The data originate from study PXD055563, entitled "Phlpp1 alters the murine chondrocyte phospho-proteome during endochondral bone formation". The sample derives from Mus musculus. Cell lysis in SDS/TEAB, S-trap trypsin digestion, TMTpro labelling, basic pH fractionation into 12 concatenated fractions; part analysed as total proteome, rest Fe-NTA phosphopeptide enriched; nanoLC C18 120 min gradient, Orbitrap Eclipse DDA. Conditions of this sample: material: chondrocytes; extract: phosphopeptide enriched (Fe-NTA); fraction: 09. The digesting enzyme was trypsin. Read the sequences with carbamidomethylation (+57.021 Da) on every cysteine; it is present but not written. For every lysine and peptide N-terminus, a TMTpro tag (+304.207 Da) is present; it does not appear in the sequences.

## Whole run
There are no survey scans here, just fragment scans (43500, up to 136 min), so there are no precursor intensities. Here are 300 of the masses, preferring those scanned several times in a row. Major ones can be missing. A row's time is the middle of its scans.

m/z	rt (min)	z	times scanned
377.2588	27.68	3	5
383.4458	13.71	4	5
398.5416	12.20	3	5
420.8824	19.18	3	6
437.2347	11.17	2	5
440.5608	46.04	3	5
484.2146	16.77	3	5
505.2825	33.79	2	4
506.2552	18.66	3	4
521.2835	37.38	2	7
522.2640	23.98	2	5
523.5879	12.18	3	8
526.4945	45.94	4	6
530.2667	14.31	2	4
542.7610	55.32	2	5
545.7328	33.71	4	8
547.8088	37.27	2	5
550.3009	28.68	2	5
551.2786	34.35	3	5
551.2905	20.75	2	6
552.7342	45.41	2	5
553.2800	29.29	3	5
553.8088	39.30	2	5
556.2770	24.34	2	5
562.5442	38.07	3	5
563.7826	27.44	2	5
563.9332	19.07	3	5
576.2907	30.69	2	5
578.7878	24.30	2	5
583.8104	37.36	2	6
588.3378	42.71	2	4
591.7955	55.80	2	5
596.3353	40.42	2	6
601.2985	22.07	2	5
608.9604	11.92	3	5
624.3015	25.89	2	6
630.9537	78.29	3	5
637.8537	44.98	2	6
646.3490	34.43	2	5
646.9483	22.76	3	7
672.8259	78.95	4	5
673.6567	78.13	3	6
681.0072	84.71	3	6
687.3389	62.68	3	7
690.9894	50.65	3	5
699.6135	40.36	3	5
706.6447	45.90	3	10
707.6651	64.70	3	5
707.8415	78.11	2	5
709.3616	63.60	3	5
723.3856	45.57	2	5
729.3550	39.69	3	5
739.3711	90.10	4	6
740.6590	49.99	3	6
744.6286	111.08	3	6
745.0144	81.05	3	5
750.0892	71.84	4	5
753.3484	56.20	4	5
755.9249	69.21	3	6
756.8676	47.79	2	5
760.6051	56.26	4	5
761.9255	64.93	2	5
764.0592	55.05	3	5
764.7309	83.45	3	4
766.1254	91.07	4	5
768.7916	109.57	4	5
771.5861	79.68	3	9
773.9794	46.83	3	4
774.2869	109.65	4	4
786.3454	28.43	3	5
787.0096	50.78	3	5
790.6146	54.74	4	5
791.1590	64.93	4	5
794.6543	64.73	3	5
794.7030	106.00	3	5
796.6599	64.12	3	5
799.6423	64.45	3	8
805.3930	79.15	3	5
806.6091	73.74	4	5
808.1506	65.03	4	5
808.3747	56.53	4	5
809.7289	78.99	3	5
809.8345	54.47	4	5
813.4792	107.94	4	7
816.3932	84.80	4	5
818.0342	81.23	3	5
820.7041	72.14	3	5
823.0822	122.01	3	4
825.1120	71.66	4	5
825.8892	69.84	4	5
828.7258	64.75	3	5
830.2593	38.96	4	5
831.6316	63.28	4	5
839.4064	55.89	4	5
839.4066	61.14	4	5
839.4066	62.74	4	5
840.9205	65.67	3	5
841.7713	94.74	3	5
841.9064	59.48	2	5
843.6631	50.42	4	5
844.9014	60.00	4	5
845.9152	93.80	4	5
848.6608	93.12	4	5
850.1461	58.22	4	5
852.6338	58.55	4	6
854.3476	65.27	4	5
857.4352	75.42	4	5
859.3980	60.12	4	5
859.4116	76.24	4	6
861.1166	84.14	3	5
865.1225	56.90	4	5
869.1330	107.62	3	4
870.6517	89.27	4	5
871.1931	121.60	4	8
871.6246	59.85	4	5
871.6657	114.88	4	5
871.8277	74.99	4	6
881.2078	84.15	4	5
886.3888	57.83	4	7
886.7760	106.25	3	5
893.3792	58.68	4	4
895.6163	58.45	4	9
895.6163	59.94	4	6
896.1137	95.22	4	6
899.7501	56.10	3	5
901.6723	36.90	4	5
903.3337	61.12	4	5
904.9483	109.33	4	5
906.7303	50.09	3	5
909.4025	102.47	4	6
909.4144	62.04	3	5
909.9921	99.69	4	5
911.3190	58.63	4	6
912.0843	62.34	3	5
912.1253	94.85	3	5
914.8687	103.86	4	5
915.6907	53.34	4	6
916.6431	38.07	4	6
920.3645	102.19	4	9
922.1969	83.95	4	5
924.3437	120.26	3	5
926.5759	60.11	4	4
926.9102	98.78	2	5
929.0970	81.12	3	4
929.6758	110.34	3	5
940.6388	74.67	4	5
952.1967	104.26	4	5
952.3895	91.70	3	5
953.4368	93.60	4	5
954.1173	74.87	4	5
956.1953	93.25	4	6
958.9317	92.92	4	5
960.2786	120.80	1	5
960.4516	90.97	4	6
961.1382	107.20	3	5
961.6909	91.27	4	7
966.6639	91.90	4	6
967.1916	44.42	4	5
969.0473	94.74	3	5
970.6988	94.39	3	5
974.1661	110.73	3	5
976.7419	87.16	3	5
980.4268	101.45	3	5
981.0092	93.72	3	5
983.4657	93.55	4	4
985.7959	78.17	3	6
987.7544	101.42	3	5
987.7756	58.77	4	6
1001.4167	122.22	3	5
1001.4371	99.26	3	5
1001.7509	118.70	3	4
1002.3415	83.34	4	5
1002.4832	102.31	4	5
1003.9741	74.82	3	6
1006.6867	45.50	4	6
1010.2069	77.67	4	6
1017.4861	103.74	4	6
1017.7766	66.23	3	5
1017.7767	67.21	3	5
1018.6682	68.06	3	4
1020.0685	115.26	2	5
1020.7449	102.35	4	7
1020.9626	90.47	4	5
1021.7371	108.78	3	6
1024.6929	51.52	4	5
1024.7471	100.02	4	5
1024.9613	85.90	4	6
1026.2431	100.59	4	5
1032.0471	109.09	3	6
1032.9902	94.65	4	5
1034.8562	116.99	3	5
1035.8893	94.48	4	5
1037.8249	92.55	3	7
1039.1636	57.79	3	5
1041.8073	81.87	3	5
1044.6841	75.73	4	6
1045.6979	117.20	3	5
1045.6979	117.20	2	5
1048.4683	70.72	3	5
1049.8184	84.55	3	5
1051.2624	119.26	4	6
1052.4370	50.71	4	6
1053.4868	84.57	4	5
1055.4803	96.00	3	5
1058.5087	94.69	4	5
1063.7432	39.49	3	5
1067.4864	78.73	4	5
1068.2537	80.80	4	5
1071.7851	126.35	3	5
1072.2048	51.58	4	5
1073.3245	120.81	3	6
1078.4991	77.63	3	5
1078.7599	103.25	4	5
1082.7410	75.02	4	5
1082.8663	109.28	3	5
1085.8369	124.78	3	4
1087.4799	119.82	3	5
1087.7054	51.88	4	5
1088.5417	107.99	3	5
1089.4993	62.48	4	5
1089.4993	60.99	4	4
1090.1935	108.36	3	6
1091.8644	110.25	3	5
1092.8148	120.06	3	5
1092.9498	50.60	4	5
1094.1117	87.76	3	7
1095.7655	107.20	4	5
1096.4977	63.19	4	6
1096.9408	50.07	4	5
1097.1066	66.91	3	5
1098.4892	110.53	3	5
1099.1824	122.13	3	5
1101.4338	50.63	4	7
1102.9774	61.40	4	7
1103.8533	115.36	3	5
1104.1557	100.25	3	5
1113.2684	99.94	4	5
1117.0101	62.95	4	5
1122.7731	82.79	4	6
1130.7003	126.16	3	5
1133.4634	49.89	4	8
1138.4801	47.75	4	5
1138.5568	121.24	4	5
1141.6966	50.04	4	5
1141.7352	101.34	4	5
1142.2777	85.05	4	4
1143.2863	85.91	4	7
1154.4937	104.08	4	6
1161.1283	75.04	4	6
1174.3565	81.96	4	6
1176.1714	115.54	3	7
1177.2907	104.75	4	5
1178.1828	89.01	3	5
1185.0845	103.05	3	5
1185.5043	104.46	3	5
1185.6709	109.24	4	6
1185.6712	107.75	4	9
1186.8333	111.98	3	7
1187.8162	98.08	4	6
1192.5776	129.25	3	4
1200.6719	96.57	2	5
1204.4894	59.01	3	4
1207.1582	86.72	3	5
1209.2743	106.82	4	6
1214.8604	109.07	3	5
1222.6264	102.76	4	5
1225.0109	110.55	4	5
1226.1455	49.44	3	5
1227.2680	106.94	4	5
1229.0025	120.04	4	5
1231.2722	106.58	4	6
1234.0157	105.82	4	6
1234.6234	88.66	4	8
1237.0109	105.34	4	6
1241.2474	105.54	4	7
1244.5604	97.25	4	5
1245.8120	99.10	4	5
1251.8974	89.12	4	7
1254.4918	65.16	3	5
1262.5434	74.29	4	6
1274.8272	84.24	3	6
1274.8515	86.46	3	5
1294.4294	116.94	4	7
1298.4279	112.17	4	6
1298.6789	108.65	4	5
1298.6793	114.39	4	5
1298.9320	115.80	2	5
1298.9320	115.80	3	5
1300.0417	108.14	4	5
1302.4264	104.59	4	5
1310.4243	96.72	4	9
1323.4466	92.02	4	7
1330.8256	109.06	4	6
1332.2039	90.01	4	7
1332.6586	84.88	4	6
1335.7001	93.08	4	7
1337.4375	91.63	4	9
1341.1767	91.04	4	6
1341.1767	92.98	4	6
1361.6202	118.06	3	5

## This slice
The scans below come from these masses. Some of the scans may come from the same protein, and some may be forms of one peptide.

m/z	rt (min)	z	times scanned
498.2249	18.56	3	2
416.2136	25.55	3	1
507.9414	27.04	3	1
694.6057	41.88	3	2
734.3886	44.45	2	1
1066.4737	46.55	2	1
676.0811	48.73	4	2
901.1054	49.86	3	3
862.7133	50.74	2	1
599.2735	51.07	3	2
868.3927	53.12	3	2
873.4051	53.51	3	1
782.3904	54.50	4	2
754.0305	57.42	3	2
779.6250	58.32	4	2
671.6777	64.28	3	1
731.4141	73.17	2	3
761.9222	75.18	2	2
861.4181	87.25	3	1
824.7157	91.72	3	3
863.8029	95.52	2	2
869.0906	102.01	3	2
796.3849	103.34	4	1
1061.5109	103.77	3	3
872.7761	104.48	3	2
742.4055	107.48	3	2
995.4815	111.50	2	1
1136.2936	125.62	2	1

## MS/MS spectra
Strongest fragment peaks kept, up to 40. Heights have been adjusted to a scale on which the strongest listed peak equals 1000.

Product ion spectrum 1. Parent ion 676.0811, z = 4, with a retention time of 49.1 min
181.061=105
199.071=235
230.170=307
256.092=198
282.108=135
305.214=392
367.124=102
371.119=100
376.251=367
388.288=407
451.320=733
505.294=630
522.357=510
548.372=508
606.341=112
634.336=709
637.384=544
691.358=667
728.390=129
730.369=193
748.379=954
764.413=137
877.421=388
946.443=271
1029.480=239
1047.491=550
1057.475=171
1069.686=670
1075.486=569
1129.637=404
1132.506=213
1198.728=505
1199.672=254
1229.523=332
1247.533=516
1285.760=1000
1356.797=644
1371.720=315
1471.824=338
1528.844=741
Sequence: AEEGGES(+79.97)EGDASEKDAK (secure, 99%)
From: 17S U2 SnRNP complex component HTATSF1 (Htatsf1, Q8BGC0)
Peak identities: y6 (1285.760); b5 (748.379); y9 (1528.844); y1 (451.320); b3 (634.336); y4 (1069.686); b4 (691.358); y7 (1356.797); b2 (505.294); b8-H3PO4 (1075.486); y3 (637.384); b10-H3PO4 (1247.533); y2 (522.357); y5 (1198.728); tag ion (305.214); b6 (877.421); b1 (376.251); y8 (1471.824); b7-H3PO4 (946.443); b9-H3PO4 (1132.506); b5-H2O (730.369); int SEKD (764.413); a3 (606.341)

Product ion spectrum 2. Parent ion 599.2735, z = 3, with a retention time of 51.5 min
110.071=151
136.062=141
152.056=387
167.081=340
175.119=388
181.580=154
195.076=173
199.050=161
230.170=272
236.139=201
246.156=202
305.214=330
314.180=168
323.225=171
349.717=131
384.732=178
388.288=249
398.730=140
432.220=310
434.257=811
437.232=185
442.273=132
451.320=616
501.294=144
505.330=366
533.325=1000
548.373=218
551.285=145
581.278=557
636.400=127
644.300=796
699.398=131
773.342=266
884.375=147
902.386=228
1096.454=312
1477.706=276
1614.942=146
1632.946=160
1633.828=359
Sequence: EVPS(+79.97)PEEPDQER (secure, 99%)
From: Histone-lysine N-methyltransferase ASH1L (Ash1l, Q99MY8)
Peak identities: b2 (533.325); b1 (434.257); y5 (644.300); y1 (175.119); a2 (505.330); tag ion (305.214); y3 (432.220); y6 (773.342); y7 (902.386); y7-H2O (884.375); b4-H3PO4 (699.398)

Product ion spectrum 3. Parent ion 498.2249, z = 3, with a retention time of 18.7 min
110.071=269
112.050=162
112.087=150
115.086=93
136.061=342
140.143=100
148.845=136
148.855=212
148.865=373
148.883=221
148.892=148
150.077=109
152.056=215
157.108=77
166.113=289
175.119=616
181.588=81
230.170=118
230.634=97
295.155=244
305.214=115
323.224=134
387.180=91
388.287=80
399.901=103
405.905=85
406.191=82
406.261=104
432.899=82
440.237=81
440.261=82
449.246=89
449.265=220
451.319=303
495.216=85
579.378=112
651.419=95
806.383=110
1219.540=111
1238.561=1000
Sequence: TSES(+79.97)DEERR (probable, 90%); alternatively TS(+79.97)ESDEERR (outside chance, 10%)
Positional isomers that this scan does not fully resolve.
From: Rho guanine nucleotide exchange factor 28 (Arhgef28, P97433)
Peak identities for the leading candidate: y1 (175.119); y2++ (166.113); y4++ (295.155); immonium R-NH3 (112.087); tag ion (305.214); b5-H3PO4 (806.383); b1 (406.261); y3++ (230.634); y6-H3PO4++ (387.180); y8-H3PO4++ (495.216); y1-H2O (157.108)

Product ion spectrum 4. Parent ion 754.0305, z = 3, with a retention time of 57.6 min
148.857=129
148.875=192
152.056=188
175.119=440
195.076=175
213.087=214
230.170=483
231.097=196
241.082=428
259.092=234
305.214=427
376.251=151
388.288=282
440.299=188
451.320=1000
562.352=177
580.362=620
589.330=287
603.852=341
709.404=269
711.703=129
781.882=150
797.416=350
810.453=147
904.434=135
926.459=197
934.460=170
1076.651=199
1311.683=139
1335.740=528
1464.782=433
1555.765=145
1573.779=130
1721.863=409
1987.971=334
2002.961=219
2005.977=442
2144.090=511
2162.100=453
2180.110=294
Sequence: RLAAQESS(+79.97)EAEDVTVDR (outside chance, 30%); alternatively RLAAQES(+79.97)SEAEDVTVDR (outside chance, 30%); alternatively other (uncertain, 40%)
Positional isomers that this scan does not fully resolve.
From: WASH complex subunit 2 (Washc2, Q6PGL7), if the peptide is right
Peak identities for the leading candidate: y1 (175.119); tag ion (305.214); b16-H3PO4 (1987.971); y5 (589.330); y8 (904.434); b12-H3PO4 (1573.779)

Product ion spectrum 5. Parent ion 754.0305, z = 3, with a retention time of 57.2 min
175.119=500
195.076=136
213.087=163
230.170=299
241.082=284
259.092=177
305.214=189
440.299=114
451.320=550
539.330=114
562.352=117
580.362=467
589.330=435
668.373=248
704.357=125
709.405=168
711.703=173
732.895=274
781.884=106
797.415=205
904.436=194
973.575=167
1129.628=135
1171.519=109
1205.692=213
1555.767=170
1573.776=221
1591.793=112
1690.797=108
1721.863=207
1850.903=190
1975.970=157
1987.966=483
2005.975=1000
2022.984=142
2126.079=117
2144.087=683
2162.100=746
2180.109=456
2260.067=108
Sequence: RLAAQESS(+79.97)EAEDVTVDR (uncertain, 55%); alternatively RLAAQES(+79.97)SEAEDVTVDR (outside chance, 35%)
Positional isomers that this scan does not fully resolve.
From: WASH complex subunit 2 (Washc2, Q6PGL7)
Peak identities for the leading candidate: y1 (175.119); y5 (589.330); b12-H3PO4 (1573.776); y8 (904.436); tag ion (305.214); b6 (973.575); b8-H3PO4 (1129.628); y6 (704.357); parent (2260.067)

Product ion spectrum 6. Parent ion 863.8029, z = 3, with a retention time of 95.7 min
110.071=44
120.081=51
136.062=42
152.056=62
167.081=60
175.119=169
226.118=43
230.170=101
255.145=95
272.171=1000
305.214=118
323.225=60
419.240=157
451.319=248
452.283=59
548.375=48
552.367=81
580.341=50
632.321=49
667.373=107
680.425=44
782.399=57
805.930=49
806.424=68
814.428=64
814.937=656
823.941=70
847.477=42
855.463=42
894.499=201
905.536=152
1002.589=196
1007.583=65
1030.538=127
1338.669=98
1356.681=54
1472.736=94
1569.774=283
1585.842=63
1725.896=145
Sequence: FQSVQIQATLS(+79.97)PPQQTK (favoured, 80%); alternatively FQSVQIQAT(+79.97)LSPPQQTK (outside chance, 15%)
Positional isomers that this scan does not fully resolve.
From: ATP-dependent RNA helicase DHX29 (Dhx29, Q6PGC1)
Peak identities for the leading candidate: y1 (451.319); b5 (894.499); y6 (1002.589); y5 (905.536); tag ion (305.214); b3 (667.373); y2 (552.367); b6 (1007.583); b1 (452.283); immonium F (120.081); b2 (580.341); y3 (680.425)

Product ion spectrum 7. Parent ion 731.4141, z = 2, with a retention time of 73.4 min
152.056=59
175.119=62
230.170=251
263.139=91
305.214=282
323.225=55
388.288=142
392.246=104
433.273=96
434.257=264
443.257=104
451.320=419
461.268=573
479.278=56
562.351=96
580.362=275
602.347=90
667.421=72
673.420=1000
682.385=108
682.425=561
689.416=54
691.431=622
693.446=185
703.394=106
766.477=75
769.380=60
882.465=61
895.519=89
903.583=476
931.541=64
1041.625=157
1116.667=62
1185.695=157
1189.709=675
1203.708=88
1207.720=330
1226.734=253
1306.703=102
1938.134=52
Sequence: SS(+79.97)PLIEK (secure, 99%)
From: CapZ-interacting protein (Rcsd1, Q3UZA1)
Peak identities: b2-H3PO4 (461.268); parent-H3PO4++ (682.425); y5 (903.583); y1 (451.320); tag ion (305.214); y2 (580.362); y3 (693.446); b1 (392.246); y2-H2O (562.351); b5 (882.465); b4 (769.380)

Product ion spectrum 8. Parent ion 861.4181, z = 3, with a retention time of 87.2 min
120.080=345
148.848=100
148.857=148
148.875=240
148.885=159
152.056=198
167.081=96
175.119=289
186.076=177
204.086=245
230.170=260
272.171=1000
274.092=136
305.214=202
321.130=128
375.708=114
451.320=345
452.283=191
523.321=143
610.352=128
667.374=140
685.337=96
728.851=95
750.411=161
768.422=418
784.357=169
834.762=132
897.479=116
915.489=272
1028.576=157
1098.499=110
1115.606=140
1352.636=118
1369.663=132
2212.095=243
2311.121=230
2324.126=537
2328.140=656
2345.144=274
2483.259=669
Sequence: FASGTFLSPSASVQECRT(+79.97)PR (favoured, 80%); alternatively FASGTFLSPS(+79.97)ASVQECRTPR (outside chance, 10%); alternatively FASGTFLSPSAS(+79.97)VQECRTPR (outside chance, 5%)
Positional isomers that this scan does not fully resolve.
From: Nuclear pore complex protein Nup98-Nup96 (Nup98, Q6PFD9)
Peak identities for the leading candidate: y2 (272.171); b5 (768.422); immonium F (120.080); y1 (175.119); b6 (915.489); tag ion (305.214); b1 (452.283); b5-H2O (750.411); b7 (1028.576); b2 (523.321); b8 (1115.606); b4 (667.374); y12-H3PO4 (1369.663); b3 (610.352); b6-H2O (897.479); y12-H3PO4++ (685.337); y13-H3PO4++ (728.851)

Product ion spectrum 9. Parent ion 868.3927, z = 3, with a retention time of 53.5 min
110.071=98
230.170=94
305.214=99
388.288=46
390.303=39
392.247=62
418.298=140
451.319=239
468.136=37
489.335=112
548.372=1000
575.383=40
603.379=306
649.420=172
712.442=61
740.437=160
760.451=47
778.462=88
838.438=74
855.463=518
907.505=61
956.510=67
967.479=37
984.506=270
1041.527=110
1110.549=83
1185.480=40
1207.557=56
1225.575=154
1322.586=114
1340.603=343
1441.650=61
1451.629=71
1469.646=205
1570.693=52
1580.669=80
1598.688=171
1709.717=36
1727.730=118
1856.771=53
Sequence: LANHDEGS(+79.97)DDEEEETPK (secure, 99%)
From: Coiled-coil and C2 domain-containing protein 1A (Cc2d1a, Q8K1A6)
Peak identities: y2 (548.372); b5 (855.463); b10-H3PO4 (1340.603); b3 (603.379); b6 (984.506); y1 (451.319); b11-H3PO4 (1469.646); y3 (649.420); b12-H3PO4 (1598.688); b4 (740.437); b9-H3PO4 (1225.575); b1 (418.298); b13-H3PO4 (1727.730); b2 (489.335); b7 (1041.527); tag ion (305.214); immonium H (110.071); y4 (778.462); b8-H3PO4 (1110.549); b5-NH3 (838.438); a6 (956.510); a4 (712.442); y5 (907.505); b14-H3PO4 (1856.771); y4-H2O (760.451); a3 (575.383); a1 (390.303); b6-NH3 (967.479)

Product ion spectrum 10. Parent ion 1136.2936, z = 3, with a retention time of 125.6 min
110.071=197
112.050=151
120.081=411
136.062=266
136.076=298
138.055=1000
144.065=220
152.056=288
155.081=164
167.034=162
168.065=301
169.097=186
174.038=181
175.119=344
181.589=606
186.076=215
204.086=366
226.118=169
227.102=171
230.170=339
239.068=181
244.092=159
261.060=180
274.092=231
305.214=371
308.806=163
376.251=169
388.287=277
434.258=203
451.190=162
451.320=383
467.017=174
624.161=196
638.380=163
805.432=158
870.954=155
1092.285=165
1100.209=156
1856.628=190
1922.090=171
Sequence: unidentified

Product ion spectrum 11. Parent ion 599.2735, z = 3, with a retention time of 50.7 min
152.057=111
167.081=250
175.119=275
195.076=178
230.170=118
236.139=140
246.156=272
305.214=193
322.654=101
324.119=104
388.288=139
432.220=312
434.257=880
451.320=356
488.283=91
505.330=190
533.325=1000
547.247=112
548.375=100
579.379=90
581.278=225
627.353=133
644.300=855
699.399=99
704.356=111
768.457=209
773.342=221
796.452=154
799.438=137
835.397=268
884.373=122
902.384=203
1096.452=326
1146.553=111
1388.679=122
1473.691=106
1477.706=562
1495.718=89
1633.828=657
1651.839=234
The same precursor as scan 2. Shared peaks include that scan's b1, b2, y1, y3, y5, y6 and y7.
Sequence: EVPS(+79.97)PEEPDQER (secure, 99%)
From: Histone-lysine N-methyltransferase ASH1L (Ash1l, Q99MY8)
Peak identities: b2 (533.325); b1 (434.257); y5 (644.300); y3 (432.220); y1 (175.119); y6 (773.342); y7 (902.384); tag ion (305.214); a2 (505.330); b5-H3PO4 (796.452); y7-H2O (884.373); y4 (547.247); y5++ (322.654); b4-H3PO4 (699.399)

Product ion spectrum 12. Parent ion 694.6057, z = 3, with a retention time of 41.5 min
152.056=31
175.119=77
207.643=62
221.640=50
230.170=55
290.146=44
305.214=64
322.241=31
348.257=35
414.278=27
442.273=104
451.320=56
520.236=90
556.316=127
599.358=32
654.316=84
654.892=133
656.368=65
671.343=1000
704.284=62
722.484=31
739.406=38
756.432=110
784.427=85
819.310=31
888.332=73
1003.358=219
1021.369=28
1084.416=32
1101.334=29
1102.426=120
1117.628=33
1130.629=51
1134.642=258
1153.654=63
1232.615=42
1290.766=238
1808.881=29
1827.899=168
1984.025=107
Sequence: HNDIVDS(+79.97)DS(+79.97)DTEDR (secure, 98%)
From: Nucleolar protein 14 (Nop14, Q8R3N1)
Peak identities: b3 (671.343); b2 (556.316); a4 (756.432); b1 (442.273); y4 (520.236); b4 (784.427); b3-NH3 (654.316); y1 (175.119); tag ion (305.214); y6-H3PO4 (704.284); b1++ (221.640); y2 (290.146); y7-H3PO4 (819.310); y9-H3PO4 (1101.334); a1 (414.278)

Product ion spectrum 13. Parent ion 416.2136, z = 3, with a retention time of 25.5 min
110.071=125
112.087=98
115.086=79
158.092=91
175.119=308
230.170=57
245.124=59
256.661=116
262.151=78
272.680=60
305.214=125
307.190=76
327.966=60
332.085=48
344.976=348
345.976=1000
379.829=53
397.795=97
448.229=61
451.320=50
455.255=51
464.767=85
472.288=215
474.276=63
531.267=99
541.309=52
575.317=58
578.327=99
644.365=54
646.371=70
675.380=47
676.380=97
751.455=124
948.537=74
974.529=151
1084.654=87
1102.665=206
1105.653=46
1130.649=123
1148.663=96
Sequence: no peptide assigned

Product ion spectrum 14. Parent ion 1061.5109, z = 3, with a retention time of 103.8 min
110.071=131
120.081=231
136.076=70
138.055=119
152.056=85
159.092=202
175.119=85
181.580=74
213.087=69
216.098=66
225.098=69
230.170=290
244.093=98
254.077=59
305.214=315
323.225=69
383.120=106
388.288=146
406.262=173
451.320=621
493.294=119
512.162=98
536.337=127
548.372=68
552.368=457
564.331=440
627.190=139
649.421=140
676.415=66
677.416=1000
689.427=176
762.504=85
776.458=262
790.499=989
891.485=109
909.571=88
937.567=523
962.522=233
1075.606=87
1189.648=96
Sequence: TSALLFSS(+79.97)DEEDQWNIADSHTK (favoured, 65%); alternatively TSALLFS(+79.97)SDEEDQWNIADSHTK (outside chance, 30%)
Positional isomers that this scan does not fully resolve.
From: WASH complex subunit 2 (Washc2, Q6PGL7)
Peak identities for the leading candidate: b4 (677.416); b5 (790.499); y1 (451.320); b6 (937.567); y2 (552.368); b3 (564.331); tag ion (305.214); y4 (776.458); y6 (962.522); immonium F (120.081); immonium W (159.092); y3 (689.427); b1 (406.262); a4 (649.421); immonium H (110.071); a3 (536.337); b2 (493.294); y5 (891.485); int DQ (244.093); y8 (1189.648); a6 (909.571); y7 (1075.606); a5 (762.504); int SH (225.098); int DQ-CO (216.098)

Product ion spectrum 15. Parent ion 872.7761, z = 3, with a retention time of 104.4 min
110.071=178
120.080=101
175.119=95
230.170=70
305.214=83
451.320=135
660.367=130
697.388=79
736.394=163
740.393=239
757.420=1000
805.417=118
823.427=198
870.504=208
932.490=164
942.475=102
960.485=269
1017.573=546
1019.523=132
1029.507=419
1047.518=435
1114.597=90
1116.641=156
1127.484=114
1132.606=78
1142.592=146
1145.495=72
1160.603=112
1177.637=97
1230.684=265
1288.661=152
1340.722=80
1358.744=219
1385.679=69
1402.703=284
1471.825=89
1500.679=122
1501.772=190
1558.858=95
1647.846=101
Sequence: S(+79.97)QSFSHSIQNVFLPPSSITR (uncertain, 60%); alternatively SQS(+79.97)FSHSIQNVFLPPSSITR (outside chance, 25%); alternatively SQSFS(+79.97)HSIQNVFLPPSSITR (outside chance, 15%)
Positional isomers that this scan does not fully resolve.
From: Serine-rich coiled-coil domain-containing protein 2 (Ccser2, Q3UHI0)
Peak identities for the leading candidate: y7 (757.420); y9 (1017.573); b7-H3PO4 (1047.518); b10-H3PO4 (1402.703); b6-H3PO4 (960.485); y11 (1230.684); y7-NH3 (740.393); y12 (1358.744); y8 (870.504); b5-H3PO4 (823.427); b11-H3PO4 (1501.772); immonium H (110.071); b4-H3PO4 (736.394); y10 (1116.641); b9-H3PO4 (1288.661); y6 (660.367); b10 (1500.679); b7-H2O (1127.484); b8-H3PO4 (1160.603); immonium F (120.080); y14 (1558.858); y1 (175.119); y13 (1471.825); tag ion (305.214); y12-H2O (1340.722); b7 (1145.495)

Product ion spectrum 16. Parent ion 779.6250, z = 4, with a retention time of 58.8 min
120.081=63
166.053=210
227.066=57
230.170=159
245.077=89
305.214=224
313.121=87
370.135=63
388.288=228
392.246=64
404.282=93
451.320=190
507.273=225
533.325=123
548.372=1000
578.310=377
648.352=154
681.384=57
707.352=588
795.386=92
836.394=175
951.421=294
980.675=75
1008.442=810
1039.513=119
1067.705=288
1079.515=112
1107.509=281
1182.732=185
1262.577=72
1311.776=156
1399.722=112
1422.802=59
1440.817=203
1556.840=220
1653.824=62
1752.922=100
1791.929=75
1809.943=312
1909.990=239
Sequence: SDAEEDGVTGS(+79.97)QDEEDSKPK (probable, 95%)
From: Calnexin (Canx, P35564)
Peak identities: y2 (548.372); b7 (1008.442); b4 (707.352); b3 (578.310); y11-H3PO4 (1809.943); b6 (951.421); y4 (1067.705); b8 (1107.509); b2 (507.273); tag ion (305.214); y7 (1440.817); y1 (451.320); y5 (1182.732); b5 (836.394); y6 (1311.776); a8 (1079.515); y10-H3PO4 (1752.922); int ED (245.077); y3 (980.675); b1 (392.246); y7-H2O (1422.802); int ED-H2O (227.066)

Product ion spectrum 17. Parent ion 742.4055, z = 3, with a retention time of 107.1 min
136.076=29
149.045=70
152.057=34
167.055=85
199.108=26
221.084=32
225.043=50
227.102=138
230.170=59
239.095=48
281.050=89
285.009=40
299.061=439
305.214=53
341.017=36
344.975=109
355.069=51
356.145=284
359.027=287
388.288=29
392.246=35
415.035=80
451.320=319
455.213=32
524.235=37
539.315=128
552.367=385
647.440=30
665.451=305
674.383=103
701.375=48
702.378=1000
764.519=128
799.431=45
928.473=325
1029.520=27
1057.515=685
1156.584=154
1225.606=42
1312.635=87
Sequence: SFYPEEVSSMVLTK (secure, 99%)
From: Heat shock cognate 71 kDa protein (Hspa8, P63017)
Peak identities: b3 (702.378); b6 (1057.515); y2 (552.367); b5 (928.473); y1 (451.320); y3 (665.451); int PEE (356.145); b7 (1156.584); int PE (227.102); b2 (539.315); y4 (764.519); a3 (674.383); b9-H2O (1312.635); tag ion (305.214); b4 (799.431); b8-H2O (1225.606); b1 (392.246); int PEEV (455.213); y3-H2O (647.440); immonium Y (136.076); a6 (1029.520); int PE-CO (199.108)

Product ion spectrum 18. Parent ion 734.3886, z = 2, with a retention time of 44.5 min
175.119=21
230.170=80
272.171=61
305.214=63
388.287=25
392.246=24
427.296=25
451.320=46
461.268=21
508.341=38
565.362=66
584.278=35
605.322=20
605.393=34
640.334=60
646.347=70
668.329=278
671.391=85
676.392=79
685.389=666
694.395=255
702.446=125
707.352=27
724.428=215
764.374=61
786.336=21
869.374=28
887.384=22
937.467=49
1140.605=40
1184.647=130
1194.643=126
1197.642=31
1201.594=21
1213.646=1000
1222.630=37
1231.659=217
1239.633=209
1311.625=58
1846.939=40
Sequence: SS(+79.97)SSAVGGK (uncertain, 50%); alternatively SSS(+79.97)SAVGGK (outside chance, 35%); alternatively SSSS(+79.97)AVGGK (outside chance, 10%)
Positional isomers that this scan does not fully resolve.
From: MAP/microtubule affinity-regulating kinase 3 (Mark3, Q03141)
Peak identities for the leading candidate: parent-H3PO4++ (685.389); y3 (565.362); tag ion (305.214); y1 (451.320); y2 (508.341); b1 (392.246); b2-H3PO4 (461.268); b5-H2O (786.336)

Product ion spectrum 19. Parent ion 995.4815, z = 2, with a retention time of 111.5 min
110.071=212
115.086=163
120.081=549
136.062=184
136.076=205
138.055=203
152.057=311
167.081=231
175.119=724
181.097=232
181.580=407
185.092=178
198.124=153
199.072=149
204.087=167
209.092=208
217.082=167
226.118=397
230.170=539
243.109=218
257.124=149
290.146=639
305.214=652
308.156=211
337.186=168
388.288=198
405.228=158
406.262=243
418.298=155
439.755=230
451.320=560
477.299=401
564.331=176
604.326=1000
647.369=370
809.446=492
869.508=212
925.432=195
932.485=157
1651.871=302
Sequence: unknown

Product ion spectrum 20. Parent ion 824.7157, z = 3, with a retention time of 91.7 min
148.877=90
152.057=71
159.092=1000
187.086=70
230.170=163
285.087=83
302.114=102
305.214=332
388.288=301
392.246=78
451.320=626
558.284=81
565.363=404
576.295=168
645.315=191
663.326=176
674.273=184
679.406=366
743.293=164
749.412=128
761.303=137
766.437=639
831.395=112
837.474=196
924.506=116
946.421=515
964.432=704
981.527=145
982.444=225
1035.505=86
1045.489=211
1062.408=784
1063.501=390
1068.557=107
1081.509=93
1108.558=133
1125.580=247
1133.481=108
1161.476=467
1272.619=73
Sequence: SS(+79.97)DSWDVWGSGSASNNK (probable, 95%)
From: ADP-ribosylation factor GTPase-activating protein 1 (Arfgap1, Q9EPJ9)
Peak identities: immonium W (159.092); b6 (1062.408); b6-H3PO4 (964.432); y4 (766.437); y1 (451.320); b7 (1161.476); y2 (565.363); b7-H3PO4 (1063.501); y3 (679.406); tag ion (305.214); y9 (1125.580); y5 (837.474); b3 (674.273); b4-H3PO4 (663.326); b3-H3PO4 (576.295); b4-H2O (743.293); y7 (981.527); b4 (761.303); y9-NH3 (1108.558); y4-NH3 (749.412); y6 (924.506); a7 (1133.481); y8 (1068.557); int WD (302.114); b1 (392.246)

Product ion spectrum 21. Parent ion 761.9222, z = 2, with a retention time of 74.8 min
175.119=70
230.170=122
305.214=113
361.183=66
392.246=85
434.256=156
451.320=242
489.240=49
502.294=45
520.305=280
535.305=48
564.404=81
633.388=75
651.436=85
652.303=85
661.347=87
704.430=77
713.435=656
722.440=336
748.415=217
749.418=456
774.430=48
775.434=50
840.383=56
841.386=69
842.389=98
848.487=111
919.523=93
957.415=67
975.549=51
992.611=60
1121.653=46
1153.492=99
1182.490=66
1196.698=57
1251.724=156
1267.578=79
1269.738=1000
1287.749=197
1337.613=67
Sequence: ETGS(+79.97)LSLK (probable, 85%); alternatively other (outside chance, 15%)
From: Serine/threonine-protein kinase 10 (Stk10, O55098)
Peak identities: y1 (451.320); b1 (434.256); tag ion (305.214); b4-H3PO4 (661.347); y3 (651.436); y2 (564.404); b5-H3PO4 (774.430); b2 (535.305)

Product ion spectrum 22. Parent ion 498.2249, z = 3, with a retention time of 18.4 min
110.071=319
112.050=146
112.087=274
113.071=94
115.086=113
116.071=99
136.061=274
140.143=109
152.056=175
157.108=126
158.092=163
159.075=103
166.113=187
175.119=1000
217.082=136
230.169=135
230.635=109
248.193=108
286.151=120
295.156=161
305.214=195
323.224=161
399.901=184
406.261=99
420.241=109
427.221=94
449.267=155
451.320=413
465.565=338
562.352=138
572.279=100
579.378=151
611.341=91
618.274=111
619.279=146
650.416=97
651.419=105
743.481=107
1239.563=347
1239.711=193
The same precursor as scan 3 and at about the same time. A modification may sit on another residue here, which would move the fragments between the two sites. Recurring here: scan 3's b1, y1, y2++, y3++ and y4++.
Sequence: TS(+79.97)ESDEERR (favoured, 70%); alternatively TSES(+79.97)DEERR (outside chance, 25%)
Positional isomers that this scan does not fully resolve.
From: Rho guanine nucleotide exchange factor 28 (Arhgef28, P97433)
Peak identities for the leading candidate: y1 (175.119); parent-H3PO4+++ (465.565); immonium R-NH3 (112.087); tag ion (305.214); y2++ (166.113); y1-NH3 (158.092); y4++ (295.156); y1-H2O (157.108); y4-H2O++ (286.151); y3++ (230.635); y4-NH3 (572.279); b1 (406.261)

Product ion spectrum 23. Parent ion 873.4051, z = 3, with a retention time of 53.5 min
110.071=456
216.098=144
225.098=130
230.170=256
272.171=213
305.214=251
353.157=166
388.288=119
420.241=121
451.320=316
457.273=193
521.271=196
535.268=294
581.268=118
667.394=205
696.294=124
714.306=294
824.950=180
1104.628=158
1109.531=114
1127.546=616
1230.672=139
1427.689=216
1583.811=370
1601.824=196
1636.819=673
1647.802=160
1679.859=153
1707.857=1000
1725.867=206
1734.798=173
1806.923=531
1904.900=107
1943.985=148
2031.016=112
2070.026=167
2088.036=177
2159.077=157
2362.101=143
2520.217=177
Sequence: DDKHGS(+79.97)YENAVHSGALDD (secure, 99%)
From: T-complex protein 1 subunit alpha (Tcp1, P11983)
Peak identities: b10-H3PO4 (1707.857); b9-H3PO4 (1636.819); b11-H3PO4 (1806.923); immonium H (110.071); b2 (535.268); y7 (714.306); tag ion (305.214); b14-H3PO4 (2088.036); b9 (1734.798); int HSGA (353.157); b4 (1104.628); b15-H3PO4 (2159.077); b12-H3PO4 (1943.985); int SGA (216.098); b6-H3PO4 (1230.672); int HS (225.098); y7-H2O (696.294); b1 (420.241); b13-H3PO4 (2031.016); b11 (1904.900)

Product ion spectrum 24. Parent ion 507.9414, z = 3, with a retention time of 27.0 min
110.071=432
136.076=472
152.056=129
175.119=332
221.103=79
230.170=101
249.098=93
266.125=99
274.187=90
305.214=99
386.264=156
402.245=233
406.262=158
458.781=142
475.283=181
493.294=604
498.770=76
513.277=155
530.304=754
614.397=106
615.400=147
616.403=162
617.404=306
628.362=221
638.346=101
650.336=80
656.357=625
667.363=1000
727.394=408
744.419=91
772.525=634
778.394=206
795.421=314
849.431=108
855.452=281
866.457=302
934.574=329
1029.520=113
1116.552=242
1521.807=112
Sequence: TSYAQHQQVR (secure, 99%)
From: Small ribosomal subunit protein eS1 (Rps3a, P97351)
Peak identities: y5 (667.363); y4 (530.304); b3 (656.357); b2 (493.294); immonium Y (136.076); immonium H (110.071); b4 (727.394); y1 (175.119); y6 (795.421); y7 (866.457); b5 (855.452); y9 (1116.552); y3 (402.245); a3 (628.362); y6-NH3 (778.394); b2-H2O (475.283); b1 (406.262); y4-NH3 (513.277); y8 (1029.520); parent (1521.807); y7-NH3 (849.431); b3-H2O (638.346); int QH (266.125); tag ion (305.214); y2 (274.187); y5-NH3 (650.336)

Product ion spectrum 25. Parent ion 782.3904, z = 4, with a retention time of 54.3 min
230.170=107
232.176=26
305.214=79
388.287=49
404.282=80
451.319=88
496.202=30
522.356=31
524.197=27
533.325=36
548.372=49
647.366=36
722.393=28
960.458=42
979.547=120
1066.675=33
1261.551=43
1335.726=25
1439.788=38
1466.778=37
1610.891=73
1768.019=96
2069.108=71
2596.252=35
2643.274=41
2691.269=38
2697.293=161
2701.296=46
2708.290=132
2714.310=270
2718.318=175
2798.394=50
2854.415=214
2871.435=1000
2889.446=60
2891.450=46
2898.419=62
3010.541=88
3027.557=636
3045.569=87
Sequence: VENES(+79.97)DEGDKIQDRENEK (probable, 90%)
From: SWI/SNF complex subunit SMARCC1 (Smarcc1, P97496)
Peak identities: y5 (979.547); y9 (1768.019); y1 (451.319); b1 (404.282); tag ion (305.214); y12 (2069.108); b9-H3PO4 (1261.551); b6-H3PO4 (960.458); b2 (533.325); b3 (647.366); y8 (1335.726)

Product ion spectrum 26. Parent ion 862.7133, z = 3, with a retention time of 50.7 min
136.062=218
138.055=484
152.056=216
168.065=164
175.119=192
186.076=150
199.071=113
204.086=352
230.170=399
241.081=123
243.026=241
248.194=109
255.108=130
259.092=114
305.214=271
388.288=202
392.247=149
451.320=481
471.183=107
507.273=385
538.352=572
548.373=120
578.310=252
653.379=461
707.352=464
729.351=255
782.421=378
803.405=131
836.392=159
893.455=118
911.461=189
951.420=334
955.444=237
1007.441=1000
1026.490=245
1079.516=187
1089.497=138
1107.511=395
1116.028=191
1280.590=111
Relative to scan 16, the neutral mass is about 529.35 Da lighter. Shared peaks include scan 16's b1, b2, b3, b4, b5, b6, b8 and y1. Moved by the same mass: that scan's y4 to 538.352 (y2 here), y5 to 653.379 (y3 here), y6 to 782.421 (y4 here), y7 to 911.461 (y5 here).
Sequence: SDAEEDGVTGS(+79.97)QDEEDSK (probable, 95%); alternatively SDAEEDGVT(+79.97)GSQDEEDSK (outside chance, 5%)
Positional isomers that this scan does not fully resolve.
From: Calnexin (Canx, P35564)
Peak identities for the leading candidate: y2 (538.352); y1 (451.320); b4 (707.352); y3 (653.379); b8 (1107.511); b2 (507.273); y4 (782.421); b6 (951.420); tag ion (305.214); b3 (578.310); y6 (1026.490); y5 (911.461); a8 (1079.516); b5 (836.392); b1 (392.247); b8-H2O (1089.497); int EE-H2O (241.081); y5-H2O (893.455); int EE (259.092); y9-H3PO4 (1280.590)

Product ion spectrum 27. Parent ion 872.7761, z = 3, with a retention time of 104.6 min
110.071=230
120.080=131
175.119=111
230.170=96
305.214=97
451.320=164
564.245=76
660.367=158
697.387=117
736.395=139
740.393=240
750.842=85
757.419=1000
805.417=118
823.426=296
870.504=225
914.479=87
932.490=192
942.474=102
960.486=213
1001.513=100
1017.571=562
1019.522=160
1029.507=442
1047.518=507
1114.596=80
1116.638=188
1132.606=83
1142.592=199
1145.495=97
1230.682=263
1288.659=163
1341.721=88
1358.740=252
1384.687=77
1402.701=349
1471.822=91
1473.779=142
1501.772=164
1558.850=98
Sequence: S(+79.97)QSFSHSIQNVFLPPSSITR (favoured, 70%); alternatively SQS(+79.97)FSHSIQNVFLPPSSITR (outside chance, 15%); alternatively SQSFS(+79.97)HSIQNVFLPPSSITR (outside chance, 10%)
Positional isomers that this scan does not fully resolve.
From: Serine-rich coiled-coil domain-containing protein 2 (Ccser2, Q3UHI0)
Peak identities for the leading candidate: y7 (757.419); y9 (1017.571); b7-H3PO4 (1047.518); b10-H3PO4 (1402.701); b5-H3PO4 (823.426); y11 (1230.682); y12 (1358.740); y7-NH3 (740.393); immonium H (110.071); y8 (870.504); b6-H3PO4 (960.486); y10 (1116.638); b11-H3PO4 (1501.772); b9-H3PO4 (1288.659); y6 (660.367); b4-H3PO4 (736.395); immonium F (120.080); y1 (175.119); y14 (1558.850); tag ion (305.214); b7 (1145.495); y13 (1471.822); y12-NH3 (1341.721); b10++ (750.842); b7-H2O++ (564.245)

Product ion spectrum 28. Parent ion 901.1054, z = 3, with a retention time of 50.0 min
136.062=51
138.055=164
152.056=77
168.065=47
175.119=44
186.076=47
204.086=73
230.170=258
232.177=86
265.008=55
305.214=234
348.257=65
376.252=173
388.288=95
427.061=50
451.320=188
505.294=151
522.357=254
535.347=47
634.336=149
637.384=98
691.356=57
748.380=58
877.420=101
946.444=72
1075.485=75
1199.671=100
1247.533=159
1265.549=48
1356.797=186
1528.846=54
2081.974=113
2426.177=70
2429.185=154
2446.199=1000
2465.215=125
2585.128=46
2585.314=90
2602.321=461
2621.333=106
Same neutral mass as scan 1, at another charge. Shared peaks include scan 1's b4, b5, b6, y1, y2, y3, y7 and y9.
Sequence: AEEGGES(+79.97)EGDASEKDAK (secure, 99%)
From: 17S U2 SnRNP complex component HTATSF1 (Htatsf1, Q8BGC0)
Peak identities: y2 (522.357); tag ion (305.214); y1 (451.320); y7 (1356.797); b1 (376.252); b10-H3PO4 (1247.533); b2 (505.294); b3 (634.336); b15-H3PO4 (2081.974); b6 (877.420); y3 (637.384); b8-H3PO4 (1075.485); b7-H3PO4 (946.444); a1 (348.257); b5 (748.380); b4 (691.356); y9 (1528.846); y4++ (535.347)

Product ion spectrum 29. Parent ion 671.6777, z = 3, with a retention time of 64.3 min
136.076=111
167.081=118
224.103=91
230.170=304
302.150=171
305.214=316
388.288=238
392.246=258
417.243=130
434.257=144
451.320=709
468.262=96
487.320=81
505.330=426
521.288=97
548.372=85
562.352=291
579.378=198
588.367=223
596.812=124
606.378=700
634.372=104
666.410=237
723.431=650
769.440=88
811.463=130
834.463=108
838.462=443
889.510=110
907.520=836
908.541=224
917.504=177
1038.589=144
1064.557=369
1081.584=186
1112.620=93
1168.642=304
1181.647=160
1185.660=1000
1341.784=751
Sequence: SITYS(+79.97)PEQGSQK (secure, 99%)
From: Testis expressed gene 16 (Tex16, F6Z198)
Peak identities: y1 (451.320); b3 (606.378); y4 (723.431); b5-H3PO4 (838.462); b2 (505.330); b7-H3PO4 (1064.557); tag ion (305.214); y2-NH3 (562.352); b1 (392.246); y3 (666.410); b3-H2O (588.367); y2 (579.378); y5-H2O++ (417.243); immonium Y (136.076); y5-NH3 (834.463); b4 (769.440); b2-H2O (487.320)

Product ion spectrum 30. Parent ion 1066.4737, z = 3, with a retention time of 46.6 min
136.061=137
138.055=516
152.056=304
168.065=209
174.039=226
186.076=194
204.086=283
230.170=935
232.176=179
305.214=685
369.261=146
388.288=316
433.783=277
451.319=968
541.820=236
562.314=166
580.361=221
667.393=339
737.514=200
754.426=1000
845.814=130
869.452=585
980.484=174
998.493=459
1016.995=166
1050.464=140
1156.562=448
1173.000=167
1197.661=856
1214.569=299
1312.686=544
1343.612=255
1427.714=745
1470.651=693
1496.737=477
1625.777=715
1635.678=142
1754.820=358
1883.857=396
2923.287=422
Sequence: KESEDDDS(+79.97)EEESEEDSSEK selected as M+2 (secure, 99%)
From: 17S U2 SnRNP complex component HTATSF1 (Htatsf1, Q8BGC0)
Peak identities: y4 (754.426); y1 (451.319); b5 (1197.661); b7 (1427.714); b9-H3PO4 (1625.777); tag ion (305.214); y5 (869.452); b6 (1312.686); b8-H3PO4 (1496.737); y6 (998.493); b11-H3PO4 (1883.857); b10-H3PO4 (1754.820); y3 (667.393); y8 (1214.569); b2++ (433.783); y9 (1343.612); b4++ (541.820); y2 (580.361); b1 (737.514); y6-H2O (980.484); b1++ (369.261); b13-H3PO4++ (1050.464)

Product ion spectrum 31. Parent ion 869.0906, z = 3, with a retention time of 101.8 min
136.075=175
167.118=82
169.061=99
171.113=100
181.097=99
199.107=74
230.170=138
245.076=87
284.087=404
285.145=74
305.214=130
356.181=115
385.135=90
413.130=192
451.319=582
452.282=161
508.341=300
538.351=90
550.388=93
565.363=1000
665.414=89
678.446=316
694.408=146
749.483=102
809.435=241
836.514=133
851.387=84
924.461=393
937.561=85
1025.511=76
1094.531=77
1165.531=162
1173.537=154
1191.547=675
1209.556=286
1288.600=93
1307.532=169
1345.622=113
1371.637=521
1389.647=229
Sequence: FLEDDTS(+79.97)DPTYTSALGGK (probable, 95%)
From: Ephrin type-B receptor 2 (Ephb2, P54763)
Peak identities: b2 (565.363); y1 (451.319); b5 (924.461); y4 (678.446); y2 (508.341); b8-H3PO4 (1209.556); b4 (809.435); immonium Y (136.075); b8 (1307.532); b1 (452.282); b3 (694.408); y6 (836.514); tag ion (305.214); y5 (749.483); int LG (171.113); int PT-H2O (181.097); int ED (245.076); y7 (937.561); b7-H3PO4 (1094.531); b6 (1025.511); int PT (199.107)

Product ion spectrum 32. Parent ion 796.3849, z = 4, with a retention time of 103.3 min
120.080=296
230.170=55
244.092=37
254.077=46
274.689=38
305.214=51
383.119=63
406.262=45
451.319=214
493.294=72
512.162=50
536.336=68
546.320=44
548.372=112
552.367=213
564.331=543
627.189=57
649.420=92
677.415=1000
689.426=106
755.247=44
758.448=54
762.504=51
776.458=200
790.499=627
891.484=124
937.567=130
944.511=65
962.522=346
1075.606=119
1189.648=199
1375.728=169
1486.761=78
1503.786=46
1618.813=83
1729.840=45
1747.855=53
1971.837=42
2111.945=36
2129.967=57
Sequence: TSALLFSS(+79.97)DEEDQWNIADSHTK (uncertain, 60%); alternatively TSALLFS(+79.97)SDEEDQWNIADSHTK (outside chance, 35%)
Positional isomers that this scan does not fully resolve.
From: WASH complex subunit 2 (Washc2, Q6PGL7)
Peak identities for the leading candidate: b4 (677.415); b5 (790.499); b3 (564.331); y6 (962.522); immonium F (120.080); y1 (451.319); y2 (552.367); y4 (776.458); y8 (1189.648); y9 (1375.728); b6 (937.567); y5 (891.484); y7 (1075.606); y3 (689.426); a4 (649.420); y11 (1618.813); y10-NH3 (1486.761); b2 (493.294); a3 (536.336); y6-H2O (944.511); y4-H2O (758.448); y12 (1747.855); a5 (762.504); tag ion (305.214); y10 (1503.786); b1 (406.262); y12-H2O (1729.840); b3-H2O (546.320); int DQ (244.092)

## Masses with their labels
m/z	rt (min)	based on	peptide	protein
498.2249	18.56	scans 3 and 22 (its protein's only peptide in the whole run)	TSES(+79.97)DEERR (site uncertain)	Arhgef28 (rests on one peptide)
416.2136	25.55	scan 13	unlabelled	-
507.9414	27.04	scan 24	TSYAQHQQVR	Rps3a
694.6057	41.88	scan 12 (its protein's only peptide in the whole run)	HNDIVDS(+79.97)DS(+79.97)DTEDR	Nop14 (rests on one peptide)
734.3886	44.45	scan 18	SS(+79.97)SSAVGGK (site uncertain)	Mark3
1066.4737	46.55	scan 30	KESEDDDS(+79.97)EEESEEDSSEK selected as M+2	Htatsf1
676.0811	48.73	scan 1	AEEGGES(+79.97)EGDASEKDAK	Htatsf1
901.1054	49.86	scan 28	AEEGGES(+79.97)EGDASEKDAK	Htatsf1
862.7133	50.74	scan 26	SDAEEDGVTGS(+79.97)QDEEDSK (site uncertain)	Canx
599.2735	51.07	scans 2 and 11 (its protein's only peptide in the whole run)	EVPS(+79.97)PEEPDQER	Ash1l (rests on one peptide)
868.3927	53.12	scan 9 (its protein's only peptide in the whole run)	LANHDEGS(+79.97)DDEEEETPK	Cc2d1a (rests on one peptide)
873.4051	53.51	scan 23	DDKHGS(+79.97)YENAVHSGALDD	Tcp1
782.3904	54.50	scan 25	VENES(+79.97)DEGDKIQDRENEK	Smarcc1
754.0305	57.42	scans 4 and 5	RLAAQESS(+79.97)EAEDVTVDR (site uncertain)	Washc2
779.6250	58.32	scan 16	SDAEEDGVTGS(+79.97)QDEEDSKPK	Canx
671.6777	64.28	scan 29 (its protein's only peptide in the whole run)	SITYS(+79.97)PEQGSQK	Tex16 (rests on one peptide)
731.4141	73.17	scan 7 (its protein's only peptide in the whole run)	SS(+79.97)PLIEK	Rcsd1 (rests on one peptide)
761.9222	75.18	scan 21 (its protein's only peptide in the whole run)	ETGS(+79.97)LSLK	Stk10 (rests on one peptide)
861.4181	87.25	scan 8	FASGTFLSPSASVQECRT(+79.97)PR (site uncertain)	Nup98
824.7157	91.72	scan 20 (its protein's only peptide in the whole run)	SS(+79.97)DSWDVWGSGSASNNK	Arfgap1 (rests on one peptide)
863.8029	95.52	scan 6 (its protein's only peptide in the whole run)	FQSVQIQATLS(+79.97)PPQQTK (site uncertain)	Dhx29 (rests on one peptide)
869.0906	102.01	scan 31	FLEDDTS(+79.97)DPTYTSALGGK	Ephb2
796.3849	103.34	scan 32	TSALLFSS(+79.97)DEEDQWNIADSHTK (site uncertain)	Washc2
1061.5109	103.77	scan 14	TSALLFSS(+79.97)DEEDQWNIADSHTK (site uncertain)	Washc2
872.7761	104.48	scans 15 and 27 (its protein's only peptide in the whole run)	S(+79.97)QSFSHSIQNVFLPPSSITR (site uncertain)	Ccser2 (rests on one peptide)
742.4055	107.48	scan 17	SFYPEEVSSMVLTK	Hspa8
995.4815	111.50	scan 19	unlabelled	-
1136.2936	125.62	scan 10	unlabelled	-

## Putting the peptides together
- Scans 1, 28 and 30: 2 peptides of 17S U2 SnRNP complex component HTATSF1 (Htatsf1, Q8BGC0). These scans cover residues 435-451 and 536-554 of its 757 residues.
- Scans 5, 14 and 32: 2 peptides of WASH complex subunit 2 (Washc2, Q6PGL7). These scans cover residues 607-628 and 1042-1058 of its 1334 residues. Scan 4 may belong here too.
- Scans 16 and 26: 2 peptides of Calnexin (Canx, P35564). These scans cover residues 553-572 of its 591 residues.